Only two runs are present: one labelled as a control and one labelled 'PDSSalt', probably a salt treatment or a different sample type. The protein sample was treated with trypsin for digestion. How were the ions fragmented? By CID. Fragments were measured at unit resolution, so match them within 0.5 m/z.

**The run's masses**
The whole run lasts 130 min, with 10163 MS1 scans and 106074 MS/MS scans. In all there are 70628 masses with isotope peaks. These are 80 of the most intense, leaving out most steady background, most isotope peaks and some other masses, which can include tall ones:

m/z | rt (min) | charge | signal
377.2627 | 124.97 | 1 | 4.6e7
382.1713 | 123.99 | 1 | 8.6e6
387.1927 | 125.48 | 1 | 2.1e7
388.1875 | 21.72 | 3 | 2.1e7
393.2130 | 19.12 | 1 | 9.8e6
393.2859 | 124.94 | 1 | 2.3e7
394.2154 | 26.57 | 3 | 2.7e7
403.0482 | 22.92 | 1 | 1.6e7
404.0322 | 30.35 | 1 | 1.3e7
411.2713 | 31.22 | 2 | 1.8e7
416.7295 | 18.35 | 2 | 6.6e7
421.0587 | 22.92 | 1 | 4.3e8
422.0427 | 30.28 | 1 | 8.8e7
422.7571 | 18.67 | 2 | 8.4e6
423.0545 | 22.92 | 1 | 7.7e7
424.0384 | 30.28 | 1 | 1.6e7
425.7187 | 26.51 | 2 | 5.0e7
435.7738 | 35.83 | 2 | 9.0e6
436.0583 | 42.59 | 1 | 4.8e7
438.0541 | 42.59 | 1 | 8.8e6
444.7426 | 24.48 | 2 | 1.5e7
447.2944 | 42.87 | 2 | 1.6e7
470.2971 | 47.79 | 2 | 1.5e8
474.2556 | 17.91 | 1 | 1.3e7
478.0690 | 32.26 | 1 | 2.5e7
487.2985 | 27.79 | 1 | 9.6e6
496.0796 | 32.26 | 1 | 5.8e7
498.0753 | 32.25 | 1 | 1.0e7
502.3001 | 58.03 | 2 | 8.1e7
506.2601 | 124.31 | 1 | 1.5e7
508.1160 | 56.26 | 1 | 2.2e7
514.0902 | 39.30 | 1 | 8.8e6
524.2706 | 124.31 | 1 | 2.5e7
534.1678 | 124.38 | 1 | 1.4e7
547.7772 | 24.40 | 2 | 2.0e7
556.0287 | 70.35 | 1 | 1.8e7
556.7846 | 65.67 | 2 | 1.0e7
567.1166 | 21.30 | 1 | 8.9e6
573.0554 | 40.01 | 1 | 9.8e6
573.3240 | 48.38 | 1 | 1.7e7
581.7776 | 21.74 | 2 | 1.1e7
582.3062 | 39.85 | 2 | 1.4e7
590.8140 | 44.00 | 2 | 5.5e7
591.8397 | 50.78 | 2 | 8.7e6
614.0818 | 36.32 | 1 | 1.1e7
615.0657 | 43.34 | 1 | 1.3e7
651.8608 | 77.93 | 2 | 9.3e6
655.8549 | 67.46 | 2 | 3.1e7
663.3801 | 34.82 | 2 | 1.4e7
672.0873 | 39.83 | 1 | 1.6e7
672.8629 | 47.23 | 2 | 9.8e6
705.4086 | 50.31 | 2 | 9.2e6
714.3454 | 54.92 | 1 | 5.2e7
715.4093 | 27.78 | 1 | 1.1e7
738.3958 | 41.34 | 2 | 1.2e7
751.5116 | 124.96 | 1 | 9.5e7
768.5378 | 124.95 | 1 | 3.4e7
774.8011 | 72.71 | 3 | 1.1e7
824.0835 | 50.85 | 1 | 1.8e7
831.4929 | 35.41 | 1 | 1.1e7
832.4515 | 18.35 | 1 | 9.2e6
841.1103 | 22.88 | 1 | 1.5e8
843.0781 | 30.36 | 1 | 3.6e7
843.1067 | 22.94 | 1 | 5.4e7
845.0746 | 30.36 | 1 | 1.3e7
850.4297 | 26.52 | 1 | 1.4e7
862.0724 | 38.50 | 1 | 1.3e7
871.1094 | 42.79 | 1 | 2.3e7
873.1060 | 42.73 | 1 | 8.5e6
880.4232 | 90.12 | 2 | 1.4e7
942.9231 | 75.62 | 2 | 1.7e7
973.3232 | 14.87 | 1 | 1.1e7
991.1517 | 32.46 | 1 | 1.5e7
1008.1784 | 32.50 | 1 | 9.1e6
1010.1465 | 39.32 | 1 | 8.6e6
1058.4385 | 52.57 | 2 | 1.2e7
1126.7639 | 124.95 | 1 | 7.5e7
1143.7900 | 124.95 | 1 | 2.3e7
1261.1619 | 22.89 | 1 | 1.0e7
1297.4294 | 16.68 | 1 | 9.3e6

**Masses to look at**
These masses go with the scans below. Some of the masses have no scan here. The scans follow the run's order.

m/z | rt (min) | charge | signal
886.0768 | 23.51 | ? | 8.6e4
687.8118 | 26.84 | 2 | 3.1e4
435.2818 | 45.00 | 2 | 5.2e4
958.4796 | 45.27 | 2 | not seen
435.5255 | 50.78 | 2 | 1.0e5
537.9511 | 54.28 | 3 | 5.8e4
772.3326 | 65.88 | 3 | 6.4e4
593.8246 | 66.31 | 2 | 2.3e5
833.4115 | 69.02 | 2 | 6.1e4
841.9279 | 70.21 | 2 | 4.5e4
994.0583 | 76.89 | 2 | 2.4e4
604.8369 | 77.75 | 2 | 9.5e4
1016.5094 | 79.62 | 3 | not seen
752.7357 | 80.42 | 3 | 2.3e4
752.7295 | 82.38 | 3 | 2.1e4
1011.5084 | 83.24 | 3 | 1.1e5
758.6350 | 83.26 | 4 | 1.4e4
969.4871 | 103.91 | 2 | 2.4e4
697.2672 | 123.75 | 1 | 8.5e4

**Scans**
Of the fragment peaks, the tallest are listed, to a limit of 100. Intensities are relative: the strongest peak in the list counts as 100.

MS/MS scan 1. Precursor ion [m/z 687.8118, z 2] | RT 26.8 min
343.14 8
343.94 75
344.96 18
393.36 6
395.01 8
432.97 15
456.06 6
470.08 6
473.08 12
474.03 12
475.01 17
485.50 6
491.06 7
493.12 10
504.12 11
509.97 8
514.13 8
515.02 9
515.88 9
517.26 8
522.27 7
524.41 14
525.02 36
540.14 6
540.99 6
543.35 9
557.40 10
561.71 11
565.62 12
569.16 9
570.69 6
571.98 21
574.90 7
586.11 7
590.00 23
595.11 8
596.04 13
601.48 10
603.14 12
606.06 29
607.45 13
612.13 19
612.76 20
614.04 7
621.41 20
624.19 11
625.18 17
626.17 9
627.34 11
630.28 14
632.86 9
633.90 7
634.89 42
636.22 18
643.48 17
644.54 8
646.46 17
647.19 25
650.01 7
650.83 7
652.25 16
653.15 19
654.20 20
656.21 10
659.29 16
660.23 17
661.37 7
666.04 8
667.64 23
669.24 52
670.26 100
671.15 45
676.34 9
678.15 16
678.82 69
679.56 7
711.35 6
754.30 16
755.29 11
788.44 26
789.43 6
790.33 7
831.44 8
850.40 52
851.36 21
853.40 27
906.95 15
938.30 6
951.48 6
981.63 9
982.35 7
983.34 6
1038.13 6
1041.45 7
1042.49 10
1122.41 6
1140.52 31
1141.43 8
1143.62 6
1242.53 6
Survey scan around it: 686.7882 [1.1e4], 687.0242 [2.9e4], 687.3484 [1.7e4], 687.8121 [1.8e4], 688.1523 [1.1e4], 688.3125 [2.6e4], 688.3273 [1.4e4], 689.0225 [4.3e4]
Best hit: YAGTEVEYNNSK
Probability correct: 90%
Next best: -
Fragment assignments:
393.36: b4
504.12: b5-18
522.27: b5
621.41: b6
625.18: y5
626.17: y5 isotope
678.82: prec-18^2
754.30: y6
853.40: y7
982.35: y8
1122.41: y10-18
1140.52: y10

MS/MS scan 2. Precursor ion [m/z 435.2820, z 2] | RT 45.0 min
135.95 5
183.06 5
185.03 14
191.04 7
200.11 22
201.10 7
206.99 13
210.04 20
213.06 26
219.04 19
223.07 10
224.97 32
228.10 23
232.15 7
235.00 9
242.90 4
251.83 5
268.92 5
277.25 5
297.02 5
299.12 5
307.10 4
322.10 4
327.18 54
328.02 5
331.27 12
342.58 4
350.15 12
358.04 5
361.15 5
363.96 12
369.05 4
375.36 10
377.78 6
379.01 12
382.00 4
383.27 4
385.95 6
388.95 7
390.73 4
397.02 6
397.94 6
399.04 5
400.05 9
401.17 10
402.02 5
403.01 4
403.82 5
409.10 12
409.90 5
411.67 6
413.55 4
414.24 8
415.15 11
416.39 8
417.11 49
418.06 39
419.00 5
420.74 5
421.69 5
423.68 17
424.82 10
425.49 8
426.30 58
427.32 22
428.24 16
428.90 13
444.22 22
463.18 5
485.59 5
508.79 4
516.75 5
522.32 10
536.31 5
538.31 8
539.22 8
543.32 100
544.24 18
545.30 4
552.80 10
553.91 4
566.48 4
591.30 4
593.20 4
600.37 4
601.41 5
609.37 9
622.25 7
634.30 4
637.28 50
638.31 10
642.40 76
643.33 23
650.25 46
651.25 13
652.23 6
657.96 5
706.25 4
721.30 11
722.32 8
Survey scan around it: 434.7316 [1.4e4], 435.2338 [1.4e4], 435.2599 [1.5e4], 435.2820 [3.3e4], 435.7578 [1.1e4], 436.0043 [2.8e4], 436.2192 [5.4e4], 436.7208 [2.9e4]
Best hit: NLVVLVGR
Probability correct: 98%
Next best: -
Fragment assignments:
200.11: a2
210.04: b2-18
228.10: b2
232.15: y2
327.18: b3
331.27: y3
426.30: prec-18^2
444.22: y4
522.32: b5-17
543.32: y5
544.24: y5 isotope
642.40: y6
643.33: y6 isotope

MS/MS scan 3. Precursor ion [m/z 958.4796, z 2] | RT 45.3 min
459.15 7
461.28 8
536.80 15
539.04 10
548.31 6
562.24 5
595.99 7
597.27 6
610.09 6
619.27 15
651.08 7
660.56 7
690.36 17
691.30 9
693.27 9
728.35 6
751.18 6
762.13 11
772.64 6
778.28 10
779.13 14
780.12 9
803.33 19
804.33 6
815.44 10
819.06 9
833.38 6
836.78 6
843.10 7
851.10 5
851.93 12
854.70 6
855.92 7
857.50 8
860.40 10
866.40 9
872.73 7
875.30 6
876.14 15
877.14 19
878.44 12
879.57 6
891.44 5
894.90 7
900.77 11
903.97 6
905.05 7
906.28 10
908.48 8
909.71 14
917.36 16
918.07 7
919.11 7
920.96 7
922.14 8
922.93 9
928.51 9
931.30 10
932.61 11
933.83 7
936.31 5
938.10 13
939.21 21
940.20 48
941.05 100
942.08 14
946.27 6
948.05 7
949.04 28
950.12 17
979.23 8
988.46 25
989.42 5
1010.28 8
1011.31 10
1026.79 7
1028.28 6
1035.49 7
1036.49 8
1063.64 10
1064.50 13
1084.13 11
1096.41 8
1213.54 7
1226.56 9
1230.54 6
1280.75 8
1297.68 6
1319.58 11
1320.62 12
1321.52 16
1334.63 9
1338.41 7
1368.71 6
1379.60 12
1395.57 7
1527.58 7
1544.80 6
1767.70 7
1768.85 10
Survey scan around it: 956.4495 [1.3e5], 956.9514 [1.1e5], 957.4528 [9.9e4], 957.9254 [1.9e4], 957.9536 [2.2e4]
Best hit: VASNQGEELGQIAASNATR
Probability correct: 99%
Next best: -
Fragment assignments:
461.28: y4
539.04: b6-18
548.31: y5
619.27: y6
690.36: y7
691.30: y7 isotope
803.33: y8
804.33: y8 isotope
815.44: b8
928.51: b9
931.30: y9
988.46: y10
989.42: y10 isotope
1096.41: b11-17
1213.54: y12-17
1226.56: b12
1230.54: y12
1297.68: b13
1368.71: b14
1544.80: y15

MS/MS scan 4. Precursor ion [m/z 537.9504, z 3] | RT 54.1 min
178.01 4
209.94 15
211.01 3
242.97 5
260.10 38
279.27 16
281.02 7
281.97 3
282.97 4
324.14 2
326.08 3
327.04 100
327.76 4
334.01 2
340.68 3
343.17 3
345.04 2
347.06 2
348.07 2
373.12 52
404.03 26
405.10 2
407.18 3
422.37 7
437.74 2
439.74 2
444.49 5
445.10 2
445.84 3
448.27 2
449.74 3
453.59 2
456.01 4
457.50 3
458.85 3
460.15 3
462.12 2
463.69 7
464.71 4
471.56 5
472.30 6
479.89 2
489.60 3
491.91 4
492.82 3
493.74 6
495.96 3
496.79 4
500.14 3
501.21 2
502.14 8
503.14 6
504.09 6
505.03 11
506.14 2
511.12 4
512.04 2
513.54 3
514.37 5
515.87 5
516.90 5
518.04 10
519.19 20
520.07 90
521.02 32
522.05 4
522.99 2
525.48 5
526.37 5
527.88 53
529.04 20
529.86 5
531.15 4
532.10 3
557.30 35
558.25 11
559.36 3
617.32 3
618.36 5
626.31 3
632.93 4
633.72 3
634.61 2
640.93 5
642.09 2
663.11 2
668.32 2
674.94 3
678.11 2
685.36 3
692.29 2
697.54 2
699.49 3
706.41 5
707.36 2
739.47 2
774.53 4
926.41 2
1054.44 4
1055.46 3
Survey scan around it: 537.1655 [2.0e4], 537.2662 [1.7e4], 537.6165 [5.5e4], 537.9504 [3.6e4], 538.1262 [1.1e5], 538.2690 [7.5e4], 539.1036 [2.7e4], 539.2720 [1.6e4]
Best hit: KGEMLFGYQPLATR selected as M+1
Probability correct: 95%
Next best: -
Fragment assignments:
279.27: y5^2
373.12: b7-18^2
518.04: y9-18^2
519.19: b9-17^2 or b9-18^2
527.88: b9^2
557.30: y5
558.25: y5 isotope
685.36: y6
706.41: b6
707.36: b6 isotope
926.41: b8
1054.44: b9

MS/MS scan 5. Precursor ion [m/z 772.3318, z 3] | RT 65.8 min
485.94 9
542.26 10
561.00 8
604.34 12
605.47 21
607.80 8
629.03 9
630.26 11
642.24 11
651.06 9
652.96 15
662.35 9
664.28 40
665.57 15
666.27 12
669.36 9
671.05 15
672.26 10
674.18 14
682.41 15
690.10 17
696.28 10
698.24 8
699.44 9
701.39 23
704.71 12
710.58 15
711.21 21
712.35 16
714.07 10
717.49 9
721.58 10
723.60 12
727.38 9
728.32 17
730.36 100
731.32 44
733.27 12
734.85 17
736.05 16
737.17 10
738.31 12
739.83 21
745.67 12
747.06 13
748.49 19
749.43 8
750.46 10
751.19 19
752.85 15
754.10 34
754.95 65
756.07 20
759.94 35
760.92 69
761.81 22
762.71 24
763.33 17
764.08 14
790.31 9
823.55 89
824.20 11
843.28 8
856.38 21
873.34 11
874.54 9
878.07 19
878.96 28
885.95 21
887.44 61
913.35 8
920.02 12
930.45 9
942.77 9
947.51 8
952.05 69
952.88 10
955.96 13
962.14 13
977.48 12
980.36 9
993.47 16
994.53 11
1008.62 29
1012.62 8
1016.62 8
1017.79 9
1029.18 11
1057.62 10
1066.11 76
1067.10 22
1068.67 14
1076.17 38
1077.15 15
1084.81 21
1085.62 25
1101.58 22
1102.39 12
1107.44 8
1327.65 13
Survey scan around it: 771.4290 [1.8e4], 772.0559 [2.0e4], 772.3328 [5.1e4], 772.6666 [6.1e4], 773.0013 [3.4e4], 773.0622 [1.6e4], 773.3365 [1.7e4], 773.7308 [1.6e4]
Best hit: IADLEQWGGMM[+15.9949]GAGHDYYER
Probability correct: 85%
Next best: IADLEQWGGM[+15.9949]MGAGHDYYER [15%]
These differ only in where the modification sits.
Fragment assignments for the first candidate:
542.26: b5
607.80: y10^2
630.26: y4
717.49: b14^2
730.36: y13^2
823.55: y14^2
843.28: b16^2
856.38: b7
887.44: y15^2
913.35: b8
952.05: y16^2
1008.62: y17^2
1066.11: y18^2
1101.58: y19^2 or b10

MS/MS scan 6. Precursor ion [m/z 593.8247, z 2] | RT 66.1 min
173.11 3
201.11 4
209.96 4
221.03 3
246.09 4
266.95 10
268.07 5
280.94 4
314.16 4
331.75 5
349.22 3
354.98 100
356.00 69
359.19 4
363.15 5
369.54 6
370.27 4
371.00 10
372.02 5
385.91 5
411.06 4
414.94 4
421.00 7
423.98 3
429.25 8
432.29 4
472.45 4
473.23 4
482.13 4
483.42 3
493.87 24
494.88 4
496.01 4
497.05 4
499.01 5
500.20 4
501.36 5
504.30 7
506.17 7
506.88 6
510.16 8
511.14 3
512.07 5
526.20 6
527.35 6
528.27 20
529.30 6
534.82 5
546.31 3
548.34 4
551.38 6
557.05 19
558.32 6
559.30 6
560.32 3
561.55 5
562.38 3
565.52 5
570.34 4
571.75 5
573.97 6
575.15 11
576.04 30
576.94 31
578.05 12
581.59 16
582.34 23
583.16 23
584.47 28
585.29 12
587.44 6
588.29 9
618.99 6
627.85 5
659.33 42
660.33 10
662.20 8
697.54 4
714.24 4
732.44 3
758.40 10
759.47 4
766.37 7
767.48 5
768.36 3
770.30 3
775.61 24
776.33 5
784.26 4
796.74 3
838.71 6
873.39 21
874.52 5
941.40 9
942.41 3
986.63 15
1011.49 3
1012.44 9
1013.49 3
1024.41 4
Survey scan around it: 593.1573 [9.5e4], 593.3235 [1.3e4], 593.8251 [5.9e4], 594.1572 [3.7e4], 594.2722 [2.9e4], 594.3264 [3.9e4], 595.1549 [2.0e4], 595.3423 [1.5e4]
Best hit: SLLDVADNLAR
Probability correct: 99%
Next best: -
Fragment assignments:
173.11: a2
201.11: b2
246.09: y2
314.16: b3
359.19: y3
429.25: b4
473.23: y4
493.87: y9^2
528.27: b5
529.30: b5 isotope
570.34: y5-18
588.29: y5
659.33: y6
660.33: y6 isotope
758.40: y7
759.47: y7 isotope
873.39: y8
874.52: y8 isotope
941.40: b9
942.41: b9 isotope
986.63: y9
1012.44: b10
1013.49: b10 isotope

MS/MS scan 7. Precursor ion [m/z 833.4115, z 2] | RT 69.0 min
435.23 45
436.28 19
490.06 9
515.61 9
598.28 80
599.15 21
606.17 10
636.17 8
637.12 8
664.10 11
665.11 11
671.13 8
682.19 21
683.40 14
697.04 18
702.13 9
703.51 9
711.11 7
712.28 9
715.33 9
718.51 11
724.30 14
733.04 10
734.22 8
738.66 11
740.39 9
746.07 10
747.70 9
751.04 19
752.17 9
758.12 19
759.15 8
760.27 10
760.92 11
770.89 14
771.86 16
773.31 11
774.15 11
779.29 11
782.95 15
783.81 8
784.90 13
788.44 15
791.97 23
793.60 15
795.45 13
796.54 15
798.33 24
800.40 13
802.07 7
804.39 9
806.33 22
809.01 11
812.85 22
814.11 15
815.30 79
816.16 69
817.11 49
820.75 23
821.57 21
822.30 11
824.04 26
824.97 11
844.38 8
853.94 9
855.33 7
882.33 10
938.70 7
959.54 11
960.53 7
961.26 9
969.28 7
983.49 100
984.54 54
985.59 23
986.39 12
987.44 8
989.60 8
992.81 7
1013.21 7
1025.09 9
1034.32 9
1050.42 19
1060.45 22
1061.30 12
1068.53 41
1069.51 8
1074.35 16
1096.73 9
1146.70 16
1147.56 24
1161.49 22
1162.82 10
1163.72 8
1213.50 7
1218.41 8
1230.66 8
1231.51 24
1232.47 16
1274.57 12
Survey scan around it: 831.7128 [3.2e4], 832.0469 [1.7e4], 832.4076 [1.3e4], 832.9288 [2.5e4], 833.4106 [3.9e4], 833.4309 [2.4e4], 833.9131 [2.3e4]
Best hit: YVELTTDFVYPYR
Probability correct: 99%
Next best: -
Fragment assignments:
435.23: y3
598.28: y4
599.15: y4 isotope
804.39: b7-18
822.30: b7
844.38: y6
959.54: y7
960.53: y7 isotope
969.28: b8
1060.45: y8
1061.30: y8 isotope
1068.53: b9
1069.51: b9 isotope
1161.49: y9
1213.50: b10-18
1231.51: b10
1232.47: b10 isotope
1274.57: y10

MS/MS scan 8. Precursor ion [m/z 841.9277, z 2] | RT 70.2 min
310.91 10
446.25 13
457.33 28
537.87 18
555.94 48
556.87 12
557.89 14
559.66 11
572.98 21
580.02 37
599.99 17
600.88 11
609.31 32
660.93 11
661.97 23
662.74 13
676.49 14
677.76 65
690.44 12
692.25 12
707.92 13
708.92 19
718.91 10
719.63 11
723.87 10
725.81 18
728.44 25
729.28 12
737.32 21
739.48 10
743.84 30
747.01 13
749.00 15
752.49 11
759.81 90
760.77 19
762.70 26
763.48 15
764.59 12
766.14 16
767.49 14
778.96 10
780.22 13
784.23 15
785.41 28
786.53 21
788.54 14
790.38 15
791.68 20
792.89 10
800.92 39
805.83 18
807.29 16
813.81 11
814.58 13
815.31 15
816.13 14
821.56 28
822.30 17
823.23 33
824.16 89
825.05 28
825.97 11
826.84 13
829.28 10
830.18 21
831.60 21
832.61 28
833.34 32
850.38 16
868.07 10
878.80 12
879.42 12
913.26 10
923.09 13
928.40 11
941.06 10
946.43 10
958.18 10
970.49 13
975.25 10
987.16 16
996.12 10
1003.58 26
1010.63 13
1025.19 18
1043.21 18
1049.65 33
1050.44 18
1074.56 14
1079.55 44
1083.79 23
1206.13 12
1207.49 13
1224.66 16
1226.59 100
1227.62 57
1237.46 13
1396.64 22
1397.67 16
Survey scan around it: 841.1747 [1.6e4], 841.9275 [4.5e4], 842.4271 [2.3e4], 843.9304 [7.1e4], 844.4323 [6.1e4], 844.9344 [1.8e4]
Best hit: SAQGIFNDLQYSLAR
Probability correct: 99%
Next best: -
Fragment assignments:
446.25: y4
457.33: b5
609.31: y5
737.32: y6
815.31: b8-18
850.38: y7
928.40: b9-18
946.43: b9
1074.56: b10
1079.55: y9
1226.59: y10
1227.62: y10 isotope
1396.64: y12
1397.67: y12 isotope

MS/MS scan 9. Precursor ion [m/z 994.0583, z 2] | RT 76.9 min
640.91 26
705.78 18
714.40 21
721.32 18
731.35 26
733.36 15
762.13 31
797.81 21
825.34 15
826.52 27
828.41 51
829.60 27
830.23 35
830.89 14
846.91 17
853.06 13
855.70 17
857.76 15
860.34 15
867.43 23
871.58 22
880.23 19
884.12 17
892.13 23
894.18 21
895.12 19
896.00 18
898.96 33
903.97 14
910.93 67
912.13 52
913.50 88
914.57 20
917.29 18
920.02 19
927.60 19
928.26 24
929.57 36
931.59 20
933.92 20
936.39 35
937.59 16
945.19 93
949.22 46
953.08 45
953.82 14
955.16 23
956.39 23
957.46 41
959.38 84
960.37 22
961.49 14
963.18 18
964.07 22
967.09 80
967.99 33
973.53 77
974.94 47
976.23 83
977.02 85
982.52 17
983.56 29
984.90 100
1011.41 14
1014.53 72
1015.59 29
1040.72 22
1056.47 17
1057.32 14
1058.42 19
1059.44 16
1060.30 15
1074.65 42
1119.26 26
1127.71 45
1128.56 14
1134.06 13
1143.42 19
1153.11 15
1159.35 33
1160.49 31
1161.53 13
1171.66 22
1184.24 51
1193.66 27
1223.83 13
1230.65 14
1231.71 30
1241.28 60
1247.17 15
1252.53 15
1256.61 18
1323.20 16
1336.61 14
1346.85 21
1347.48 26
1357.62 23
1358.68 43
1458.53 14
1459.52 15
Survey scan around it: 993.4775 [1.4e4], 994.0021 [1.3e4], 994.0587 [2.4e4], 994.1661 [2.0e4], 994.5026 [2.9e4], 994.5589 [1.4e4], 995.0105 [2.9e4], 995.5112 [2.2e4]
Best hit: QFIAGLTELTPETVQVLK
Probability correct: 90%
Next best: -
Fragment assignments:
714.40: b7-17
731.35: b7
860.34: b8
913.50: y8
914.57: y8 isotope
973.53: b9
984.90: prec-18^2
1014.53: y9
1015.59: y9 isotope
1074.65: b10
1127.71: y10
1128.56: y10 isotope
1171.66: b11
1256.61: y11

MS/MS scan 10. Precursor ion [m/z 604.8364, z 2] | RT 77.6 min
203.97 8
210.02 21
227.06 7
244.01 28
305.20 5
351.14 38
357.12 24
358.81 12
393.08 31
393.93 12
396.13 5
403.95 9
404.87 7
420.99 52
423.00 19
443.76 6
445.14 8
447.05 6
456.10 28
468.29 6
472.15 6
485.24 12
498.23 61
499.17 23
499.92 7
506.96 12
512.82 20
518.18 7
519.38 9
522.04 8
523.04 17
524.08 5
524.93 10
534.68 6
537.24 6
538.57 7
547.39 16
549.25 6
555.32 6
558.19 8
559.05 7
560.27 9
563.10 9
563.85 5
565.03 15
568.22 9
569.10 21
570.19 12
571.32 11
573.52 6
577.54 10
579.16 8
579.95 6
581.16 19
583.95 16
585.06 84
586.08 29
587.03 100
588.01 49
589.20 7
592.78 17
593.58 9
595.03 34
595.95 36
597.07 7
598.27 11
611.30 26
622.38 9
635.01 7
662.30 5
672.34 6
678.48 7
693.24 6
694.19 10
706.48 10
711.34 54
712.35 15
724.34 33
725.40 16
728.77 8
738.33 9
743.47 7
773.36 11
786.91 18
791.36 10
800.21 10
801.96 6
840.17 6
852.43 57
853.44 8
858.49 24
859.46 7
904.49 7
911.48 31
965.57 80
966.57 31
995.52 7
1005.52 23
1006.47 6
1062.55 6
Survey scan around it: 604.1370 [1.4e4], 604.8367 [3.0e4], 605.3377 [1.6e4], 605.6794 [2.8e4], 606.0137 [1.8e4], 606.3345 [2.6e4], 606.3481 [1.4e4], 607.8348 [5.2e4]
Best hit: DQLQILFFGK
Probability correct: 99%
Next best: -
Fragment assignments:
203.97: y2
227.06: b2-17
244.01: b2
351.14: y3
357.12: b3
468.29: b4-17
485.24: b4
498.23: y4
499.17: y4 isotope
547.39: y9^2
581.16: b5-17
595.95: prec-18^2
598.27: b5
611.30: y5
711.34: b6
712.35: b6 isotope
724.34: y6
725.40: y6 isotope
852.43: y7
853.44: y7 isotope
858.49: b7
859.46: b7 isotope
965.57: y8
966.57: y8 isotope
1005.52: b8
1006.47: b8 isotope
1062.55: b9

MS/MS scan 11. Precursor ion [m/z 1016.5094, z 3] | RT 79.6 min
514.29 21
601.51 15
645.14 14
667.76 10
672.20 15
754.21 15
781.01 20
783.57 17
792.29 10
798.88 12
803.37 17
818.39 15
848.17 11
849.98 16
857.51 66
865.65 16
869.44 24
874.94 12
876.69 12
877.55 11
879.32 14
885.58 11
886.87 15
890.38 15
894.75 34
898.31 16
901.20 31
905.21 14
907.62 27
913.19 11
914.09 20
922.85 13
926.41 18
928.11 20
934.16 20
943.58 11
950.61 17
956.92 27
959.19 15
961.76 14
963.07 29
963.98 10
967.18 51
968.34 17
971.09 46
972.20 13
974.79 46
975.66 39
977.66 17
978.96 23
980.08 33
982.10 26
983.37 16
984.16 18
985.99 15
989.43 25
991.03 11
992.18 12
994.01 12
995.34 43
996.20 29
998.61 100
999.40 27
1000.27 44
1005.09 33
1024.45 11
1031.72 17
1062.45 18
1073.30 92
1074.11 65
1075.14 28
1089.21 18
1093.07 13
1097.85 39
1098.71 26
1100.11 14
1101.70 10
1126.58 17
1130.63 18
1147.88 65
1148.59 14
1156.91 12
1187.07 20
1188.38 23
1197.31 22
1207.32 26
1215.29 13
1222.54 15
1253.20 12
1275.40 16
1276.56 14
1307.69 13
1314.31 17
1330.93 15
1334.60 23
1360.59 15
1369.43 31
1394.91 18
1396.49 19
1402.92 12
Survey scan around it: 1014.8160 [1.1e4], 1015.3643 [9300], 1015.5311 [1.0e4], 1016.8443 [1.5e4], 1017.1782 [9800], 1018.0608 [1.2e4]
Best hit: YM[+15.9949]DNDVVAAIILGTGTNAAYVEHANAIPK
Probability correct: 90%
Next best: -
Fragment assignments:
754.21: b6
857.51: y17^2
879.32: y8
914.09: y18^2
995.34: b9
996.20: b9 isotope
1097.85: y22^2
1147.88: y23^2
1197.31: y24^2
1334.60: b12
1369.43: y27^2
1402.92: b27^2

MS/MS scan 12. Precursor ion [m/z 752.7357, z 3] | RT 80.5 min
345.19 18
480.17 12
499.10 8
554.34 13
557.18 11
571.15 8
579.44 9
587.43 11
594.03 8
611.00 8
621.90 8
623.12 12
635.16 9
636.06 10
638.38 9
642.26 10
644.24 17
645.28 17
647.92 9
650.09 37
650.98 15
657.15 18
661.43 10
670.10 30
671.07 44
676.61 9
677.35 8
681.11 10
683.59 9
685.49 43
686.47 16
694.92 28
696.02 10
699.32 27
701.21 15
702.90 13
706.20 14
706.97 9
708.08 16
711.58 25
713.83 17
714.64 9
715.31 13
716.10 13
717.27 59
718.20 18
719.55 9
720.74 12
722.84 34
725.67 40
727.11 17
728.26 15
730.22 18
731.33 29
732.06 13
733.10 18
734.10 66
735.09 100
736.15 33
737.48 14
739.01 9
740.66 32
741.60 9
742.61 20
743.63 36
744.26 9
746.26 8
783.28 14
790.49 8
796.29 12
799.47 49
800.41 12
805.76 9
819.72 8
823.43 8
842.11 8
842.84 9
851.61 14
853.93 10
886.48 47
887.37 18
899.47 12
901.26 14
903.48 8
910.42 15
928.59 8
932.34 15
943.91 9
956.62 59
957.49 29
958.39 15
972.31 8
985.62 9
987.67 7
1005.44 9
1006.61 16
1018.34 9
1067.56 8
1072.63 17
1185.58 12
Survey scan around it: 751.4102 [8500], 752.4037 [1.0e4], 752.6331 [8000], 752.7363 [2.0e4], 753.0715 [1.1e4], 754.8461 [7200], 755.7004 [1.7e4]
Best hit: LDILVNGAAGNFLASPEDLTPK selected as M+1
Probability correct: 90%
Next best: -
Fragment assignments:
345.19: y3
554.34: b5
650.09: b13^2
685.49: b14^2
694.92: y13^2
799.47: y7
800.41: y7 isotope
842.11: b17^2
851.61: y17^2
886.48: y8
887.37: y8 isotope
899.47: b18^2
901.26: y18^2
1006.61: b20^2
1185.58: b12

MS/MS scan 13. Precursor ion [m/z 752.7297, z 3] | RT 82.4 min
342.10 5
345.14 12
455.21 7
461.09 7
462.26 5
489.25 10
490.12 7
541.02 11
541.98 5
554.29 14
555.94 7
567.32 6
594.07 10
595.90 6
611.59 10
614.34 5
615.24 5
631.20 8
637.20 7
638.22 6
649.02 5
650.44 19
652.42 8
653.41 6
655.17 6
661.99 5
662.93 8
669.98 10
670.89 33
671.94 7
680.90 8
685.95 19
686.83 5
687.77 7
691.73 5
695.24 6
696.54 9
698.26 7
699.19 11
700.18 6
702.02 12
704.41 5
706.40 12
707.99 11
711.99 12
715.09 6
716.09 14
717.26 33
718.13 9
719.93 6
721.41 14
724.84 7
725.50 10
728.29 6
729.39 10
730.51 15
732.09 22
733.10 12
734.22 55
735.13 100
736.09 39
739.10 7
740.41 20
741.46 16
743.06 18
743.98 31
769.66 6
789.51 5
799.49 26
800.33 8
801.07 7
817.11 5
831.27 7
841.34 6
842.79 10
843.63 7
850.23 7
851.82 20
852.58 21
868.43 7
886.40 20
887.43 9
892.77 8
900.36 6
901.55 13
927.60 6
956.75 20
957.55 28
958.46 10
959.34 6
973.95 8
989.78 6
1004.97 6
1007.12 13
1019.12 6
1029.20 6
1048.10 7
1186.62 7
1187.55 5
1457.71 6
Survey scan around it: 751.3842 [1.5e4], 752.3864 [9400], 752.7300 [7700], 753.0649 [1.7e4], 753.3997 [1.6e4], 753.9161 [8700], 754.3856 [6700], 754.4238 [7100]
Best hit: LDILVN[+0.9840]GAAGNFLASPEDLTPK
Probability correct: 70%
Next best: LDILVNGAAGN[+0.9840]FLASPEDLTPK [20%]
These differ only in where the modification sits.
Fragment assignments for the first candidate:
342.10: b3
345.14: y3
455.21: b4
554.29: b5
594.07: b12^2
650.44: b13^2
685.95: b14^2 or y13-18^2
729.39: b15^2
730.51: y14^2
799.49: y7
800.33: y7 isotope
842.79: b17^2 or y17-18^2
851.82: y17^2
886.40: y8
887.43: y8 isotope
901.55: y18^2
956.75: b19^2
957.55: y9
958.46: y9 isotope
1007.12: b20^2
1186.62: b12
1187.55: b12 isotope
1457.71: b15

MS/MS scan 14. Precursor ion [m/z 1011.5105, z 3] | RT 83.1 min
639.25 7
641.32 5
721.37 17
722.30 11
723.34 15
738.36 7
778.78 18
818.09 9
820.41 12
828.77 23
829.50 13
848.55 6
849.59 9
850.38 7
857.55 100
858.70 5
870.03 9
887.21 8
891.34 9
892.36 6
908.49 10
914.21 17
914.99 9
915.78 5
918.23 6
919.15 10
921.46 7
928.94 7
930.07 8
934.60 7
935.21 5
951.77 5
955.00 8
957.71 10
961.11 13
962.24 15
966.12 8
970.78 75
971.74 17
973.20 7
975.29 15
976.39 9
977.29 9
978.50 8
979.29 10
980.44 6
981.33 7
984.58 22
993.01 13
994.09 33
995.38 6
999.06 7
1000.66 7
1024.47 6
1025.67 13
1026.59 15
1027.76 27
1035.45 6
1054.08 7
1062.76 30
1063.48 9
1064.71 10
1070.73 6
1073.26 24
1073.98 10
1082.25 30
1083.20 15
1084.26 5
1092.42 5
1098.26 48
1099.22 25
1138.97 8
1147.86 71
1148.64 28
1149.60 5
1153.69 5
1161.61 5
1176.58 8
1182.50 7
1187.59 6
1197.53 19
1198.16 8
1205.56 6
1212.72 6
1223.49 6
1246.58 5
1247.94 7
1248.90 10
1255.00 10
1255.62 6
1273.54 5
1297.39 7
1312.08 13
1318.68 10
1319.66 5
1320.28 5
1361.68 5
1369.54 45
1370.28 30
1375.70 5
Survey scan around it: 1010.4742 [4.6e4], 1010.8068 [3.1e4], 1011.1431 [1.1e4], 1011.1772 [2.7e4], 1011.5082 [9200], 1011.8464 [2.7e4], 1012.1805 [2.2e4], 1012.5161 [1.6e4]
Best hit: YMDNDVVAAIILGTGTNAAYVEHANAIPK selected as M+1
Probability correct: 95%
Next best: -
Fragment assignments:
639.25: b5
738.36: b6
778.78: y15^2
818.09: b16^2
857.55: y17^2
891.34: b8-17
892.36: b8-17 isotope
908.49: b8
914.21: y18^2
970.78: y19^2
979.29: b9
980.44: b9 isotope
1062.76: y21^2
1092.42: b10
1098.26: y22^2
1147.86: y23^2
1187.59: b11-18
1197.53: y24^2
1205.56: b11
1212.72: y11
1255.00: y25^2
1312.08: y26^2
1318.68: b12
1319.66: b12 isotope
1369.54: y27^2
1375.70: b13

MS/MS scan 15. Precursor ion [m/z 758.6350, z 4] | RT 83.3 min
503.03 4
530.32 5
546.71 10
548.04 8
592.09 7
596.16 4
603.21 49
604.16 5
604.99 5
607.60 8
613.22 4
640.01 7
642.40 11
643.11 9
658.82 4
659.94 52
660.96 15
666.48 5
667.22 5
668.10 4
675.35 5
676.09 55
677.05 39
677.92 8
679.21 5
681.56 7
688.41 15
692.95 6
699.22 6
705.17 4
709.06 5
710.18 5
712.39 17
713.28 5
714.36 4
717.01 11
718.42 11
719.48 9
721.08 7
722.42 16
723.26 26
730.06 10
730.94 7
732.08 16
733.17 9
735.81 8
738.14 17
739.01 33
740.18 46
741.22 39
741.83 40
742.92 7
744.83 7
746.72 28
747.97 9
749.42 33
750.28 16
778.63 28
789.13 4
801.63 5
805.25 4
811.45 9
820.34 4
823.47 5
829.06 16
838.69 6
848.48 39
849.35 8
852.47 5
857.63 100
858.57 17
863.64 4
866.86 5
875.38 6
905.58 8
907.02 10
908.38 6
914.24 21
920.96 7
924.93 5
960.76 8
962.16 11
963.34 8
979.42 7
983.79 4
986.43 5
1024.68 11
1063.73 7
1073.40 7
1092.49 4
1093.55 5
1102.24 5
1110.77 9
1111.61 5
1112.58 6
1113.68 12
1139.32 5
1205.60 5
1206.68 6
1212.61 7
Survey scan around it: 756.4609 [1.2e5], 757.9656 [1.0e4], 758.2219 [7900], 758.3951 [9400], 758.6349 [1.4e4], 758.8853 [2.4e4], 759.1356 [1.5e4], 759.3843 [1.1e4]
Against scan 11, this peptide measures about 16.00 Da lighter. Shared peaks include that scan's y17^2 and y18^2. Moved by the same mass: scan 11's b6 to 738.14, b9 to 979.42.
Best hit: YMDNDVVAAIILGTGTNAAYVEHANAIPK
Probability correct: 99%
Next best: -
Fragment assignments:
642.40: y12^2
659.94: b12^2
730.06: b14-18^2
738.14: b6
739.01: b14^2
778.63: y15^2
829.06: y16^2
857.63: y17^2
908.38: b8
914.24: y18^2
979.42: b9
1092.49: b10
1205.60: b11
1212.61: y11

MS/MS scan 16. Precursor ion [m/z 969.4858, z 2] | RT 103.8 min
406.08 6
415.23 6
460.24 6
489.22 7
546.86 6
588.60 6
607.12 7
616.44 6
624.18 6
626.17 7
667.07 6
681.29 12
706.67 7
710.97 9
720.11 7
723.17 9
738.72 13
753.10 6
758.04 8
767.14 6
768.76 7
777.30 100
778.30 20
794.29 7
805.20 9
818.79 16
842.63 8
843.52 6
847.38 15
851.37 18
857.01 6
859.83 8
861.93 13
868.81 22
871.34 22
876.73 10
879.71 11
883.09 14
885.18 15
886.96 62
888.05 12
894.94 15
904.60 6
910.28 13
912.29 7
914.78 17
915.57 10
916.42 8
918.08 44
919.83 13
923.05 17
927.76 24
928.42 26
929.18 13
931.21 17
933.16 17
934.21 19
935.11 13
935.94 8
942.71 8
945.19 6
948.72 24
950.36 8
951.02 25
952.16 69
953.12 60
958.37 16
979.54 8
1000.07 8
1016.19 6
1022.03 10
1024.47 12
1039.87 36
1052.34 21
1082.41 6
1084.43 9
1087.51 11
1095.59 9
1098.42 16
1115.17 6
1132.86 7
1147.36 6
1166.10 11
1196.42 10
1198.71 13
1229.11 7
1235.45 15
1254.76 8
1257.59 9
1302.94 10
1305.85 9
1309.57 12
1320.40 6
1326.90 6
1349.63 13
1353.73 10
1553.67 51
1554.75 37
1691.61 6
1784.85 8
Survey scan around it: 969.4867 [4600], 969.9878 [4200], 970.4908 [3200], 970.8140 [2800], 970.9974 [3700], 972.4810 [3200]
Best hit: DLGVPFLTEDGLFDMIR
Probability correct: 98%
Next best: -
Fragment assignments:
681.29: y5
777.30: y13^2
794.29: y6
851.37: y7
1087.51: b10
1095.59: y9
1196.42: y10
1257.59: b12
1309.57: y11
1553.67: y13
1554.75: y13 isotope

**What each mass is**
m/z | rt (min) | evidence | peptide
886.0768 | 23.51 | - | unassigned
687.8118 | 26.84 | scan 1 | YAGTEVEYNNSK
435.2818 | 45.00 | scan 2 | NLVVLVGR
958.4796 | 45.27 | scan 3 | VASNQGEELGQIAASNATR
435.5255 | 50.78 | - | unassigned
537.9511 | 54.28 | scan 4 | KGEMLFGYQPLATR selected as M+1
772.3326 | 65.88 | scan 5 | IADLEQWGGMM[+15.9949]GAGHDYYER (site uncertain)
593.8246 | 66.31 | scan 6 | SLLDVADNLAR
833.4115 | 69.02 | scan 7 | YVELTTDFVYPYR
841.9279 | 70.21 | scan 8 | SAQGIFNDLQYSLAR
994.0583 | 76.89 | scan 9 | QFIAGLTELTPETVQVLK
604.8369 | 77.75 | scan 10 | DQLQILFFGK
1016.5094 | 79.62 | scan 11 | YM[+15.9949]DNDVVAAIILGTGTNAAYVEHANAIPK
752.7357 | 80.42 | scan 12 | LDILVNGAAGNFLASPEDLTPK selected as M+1
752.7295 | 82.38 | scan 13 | LDILVN[+0.9840]GAAGNFLASPEDLTPK (site uncertain)
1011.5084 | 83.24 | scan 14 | YMDNDVVAAIILGTGTNAAYVEHANAIPK selected as M+1
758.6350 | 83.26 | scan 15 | YMDNDVVAAIILGTGTNAAYVEHANAIPK
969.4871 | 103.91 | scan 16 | DLGVPFLTEDGLFDMIR
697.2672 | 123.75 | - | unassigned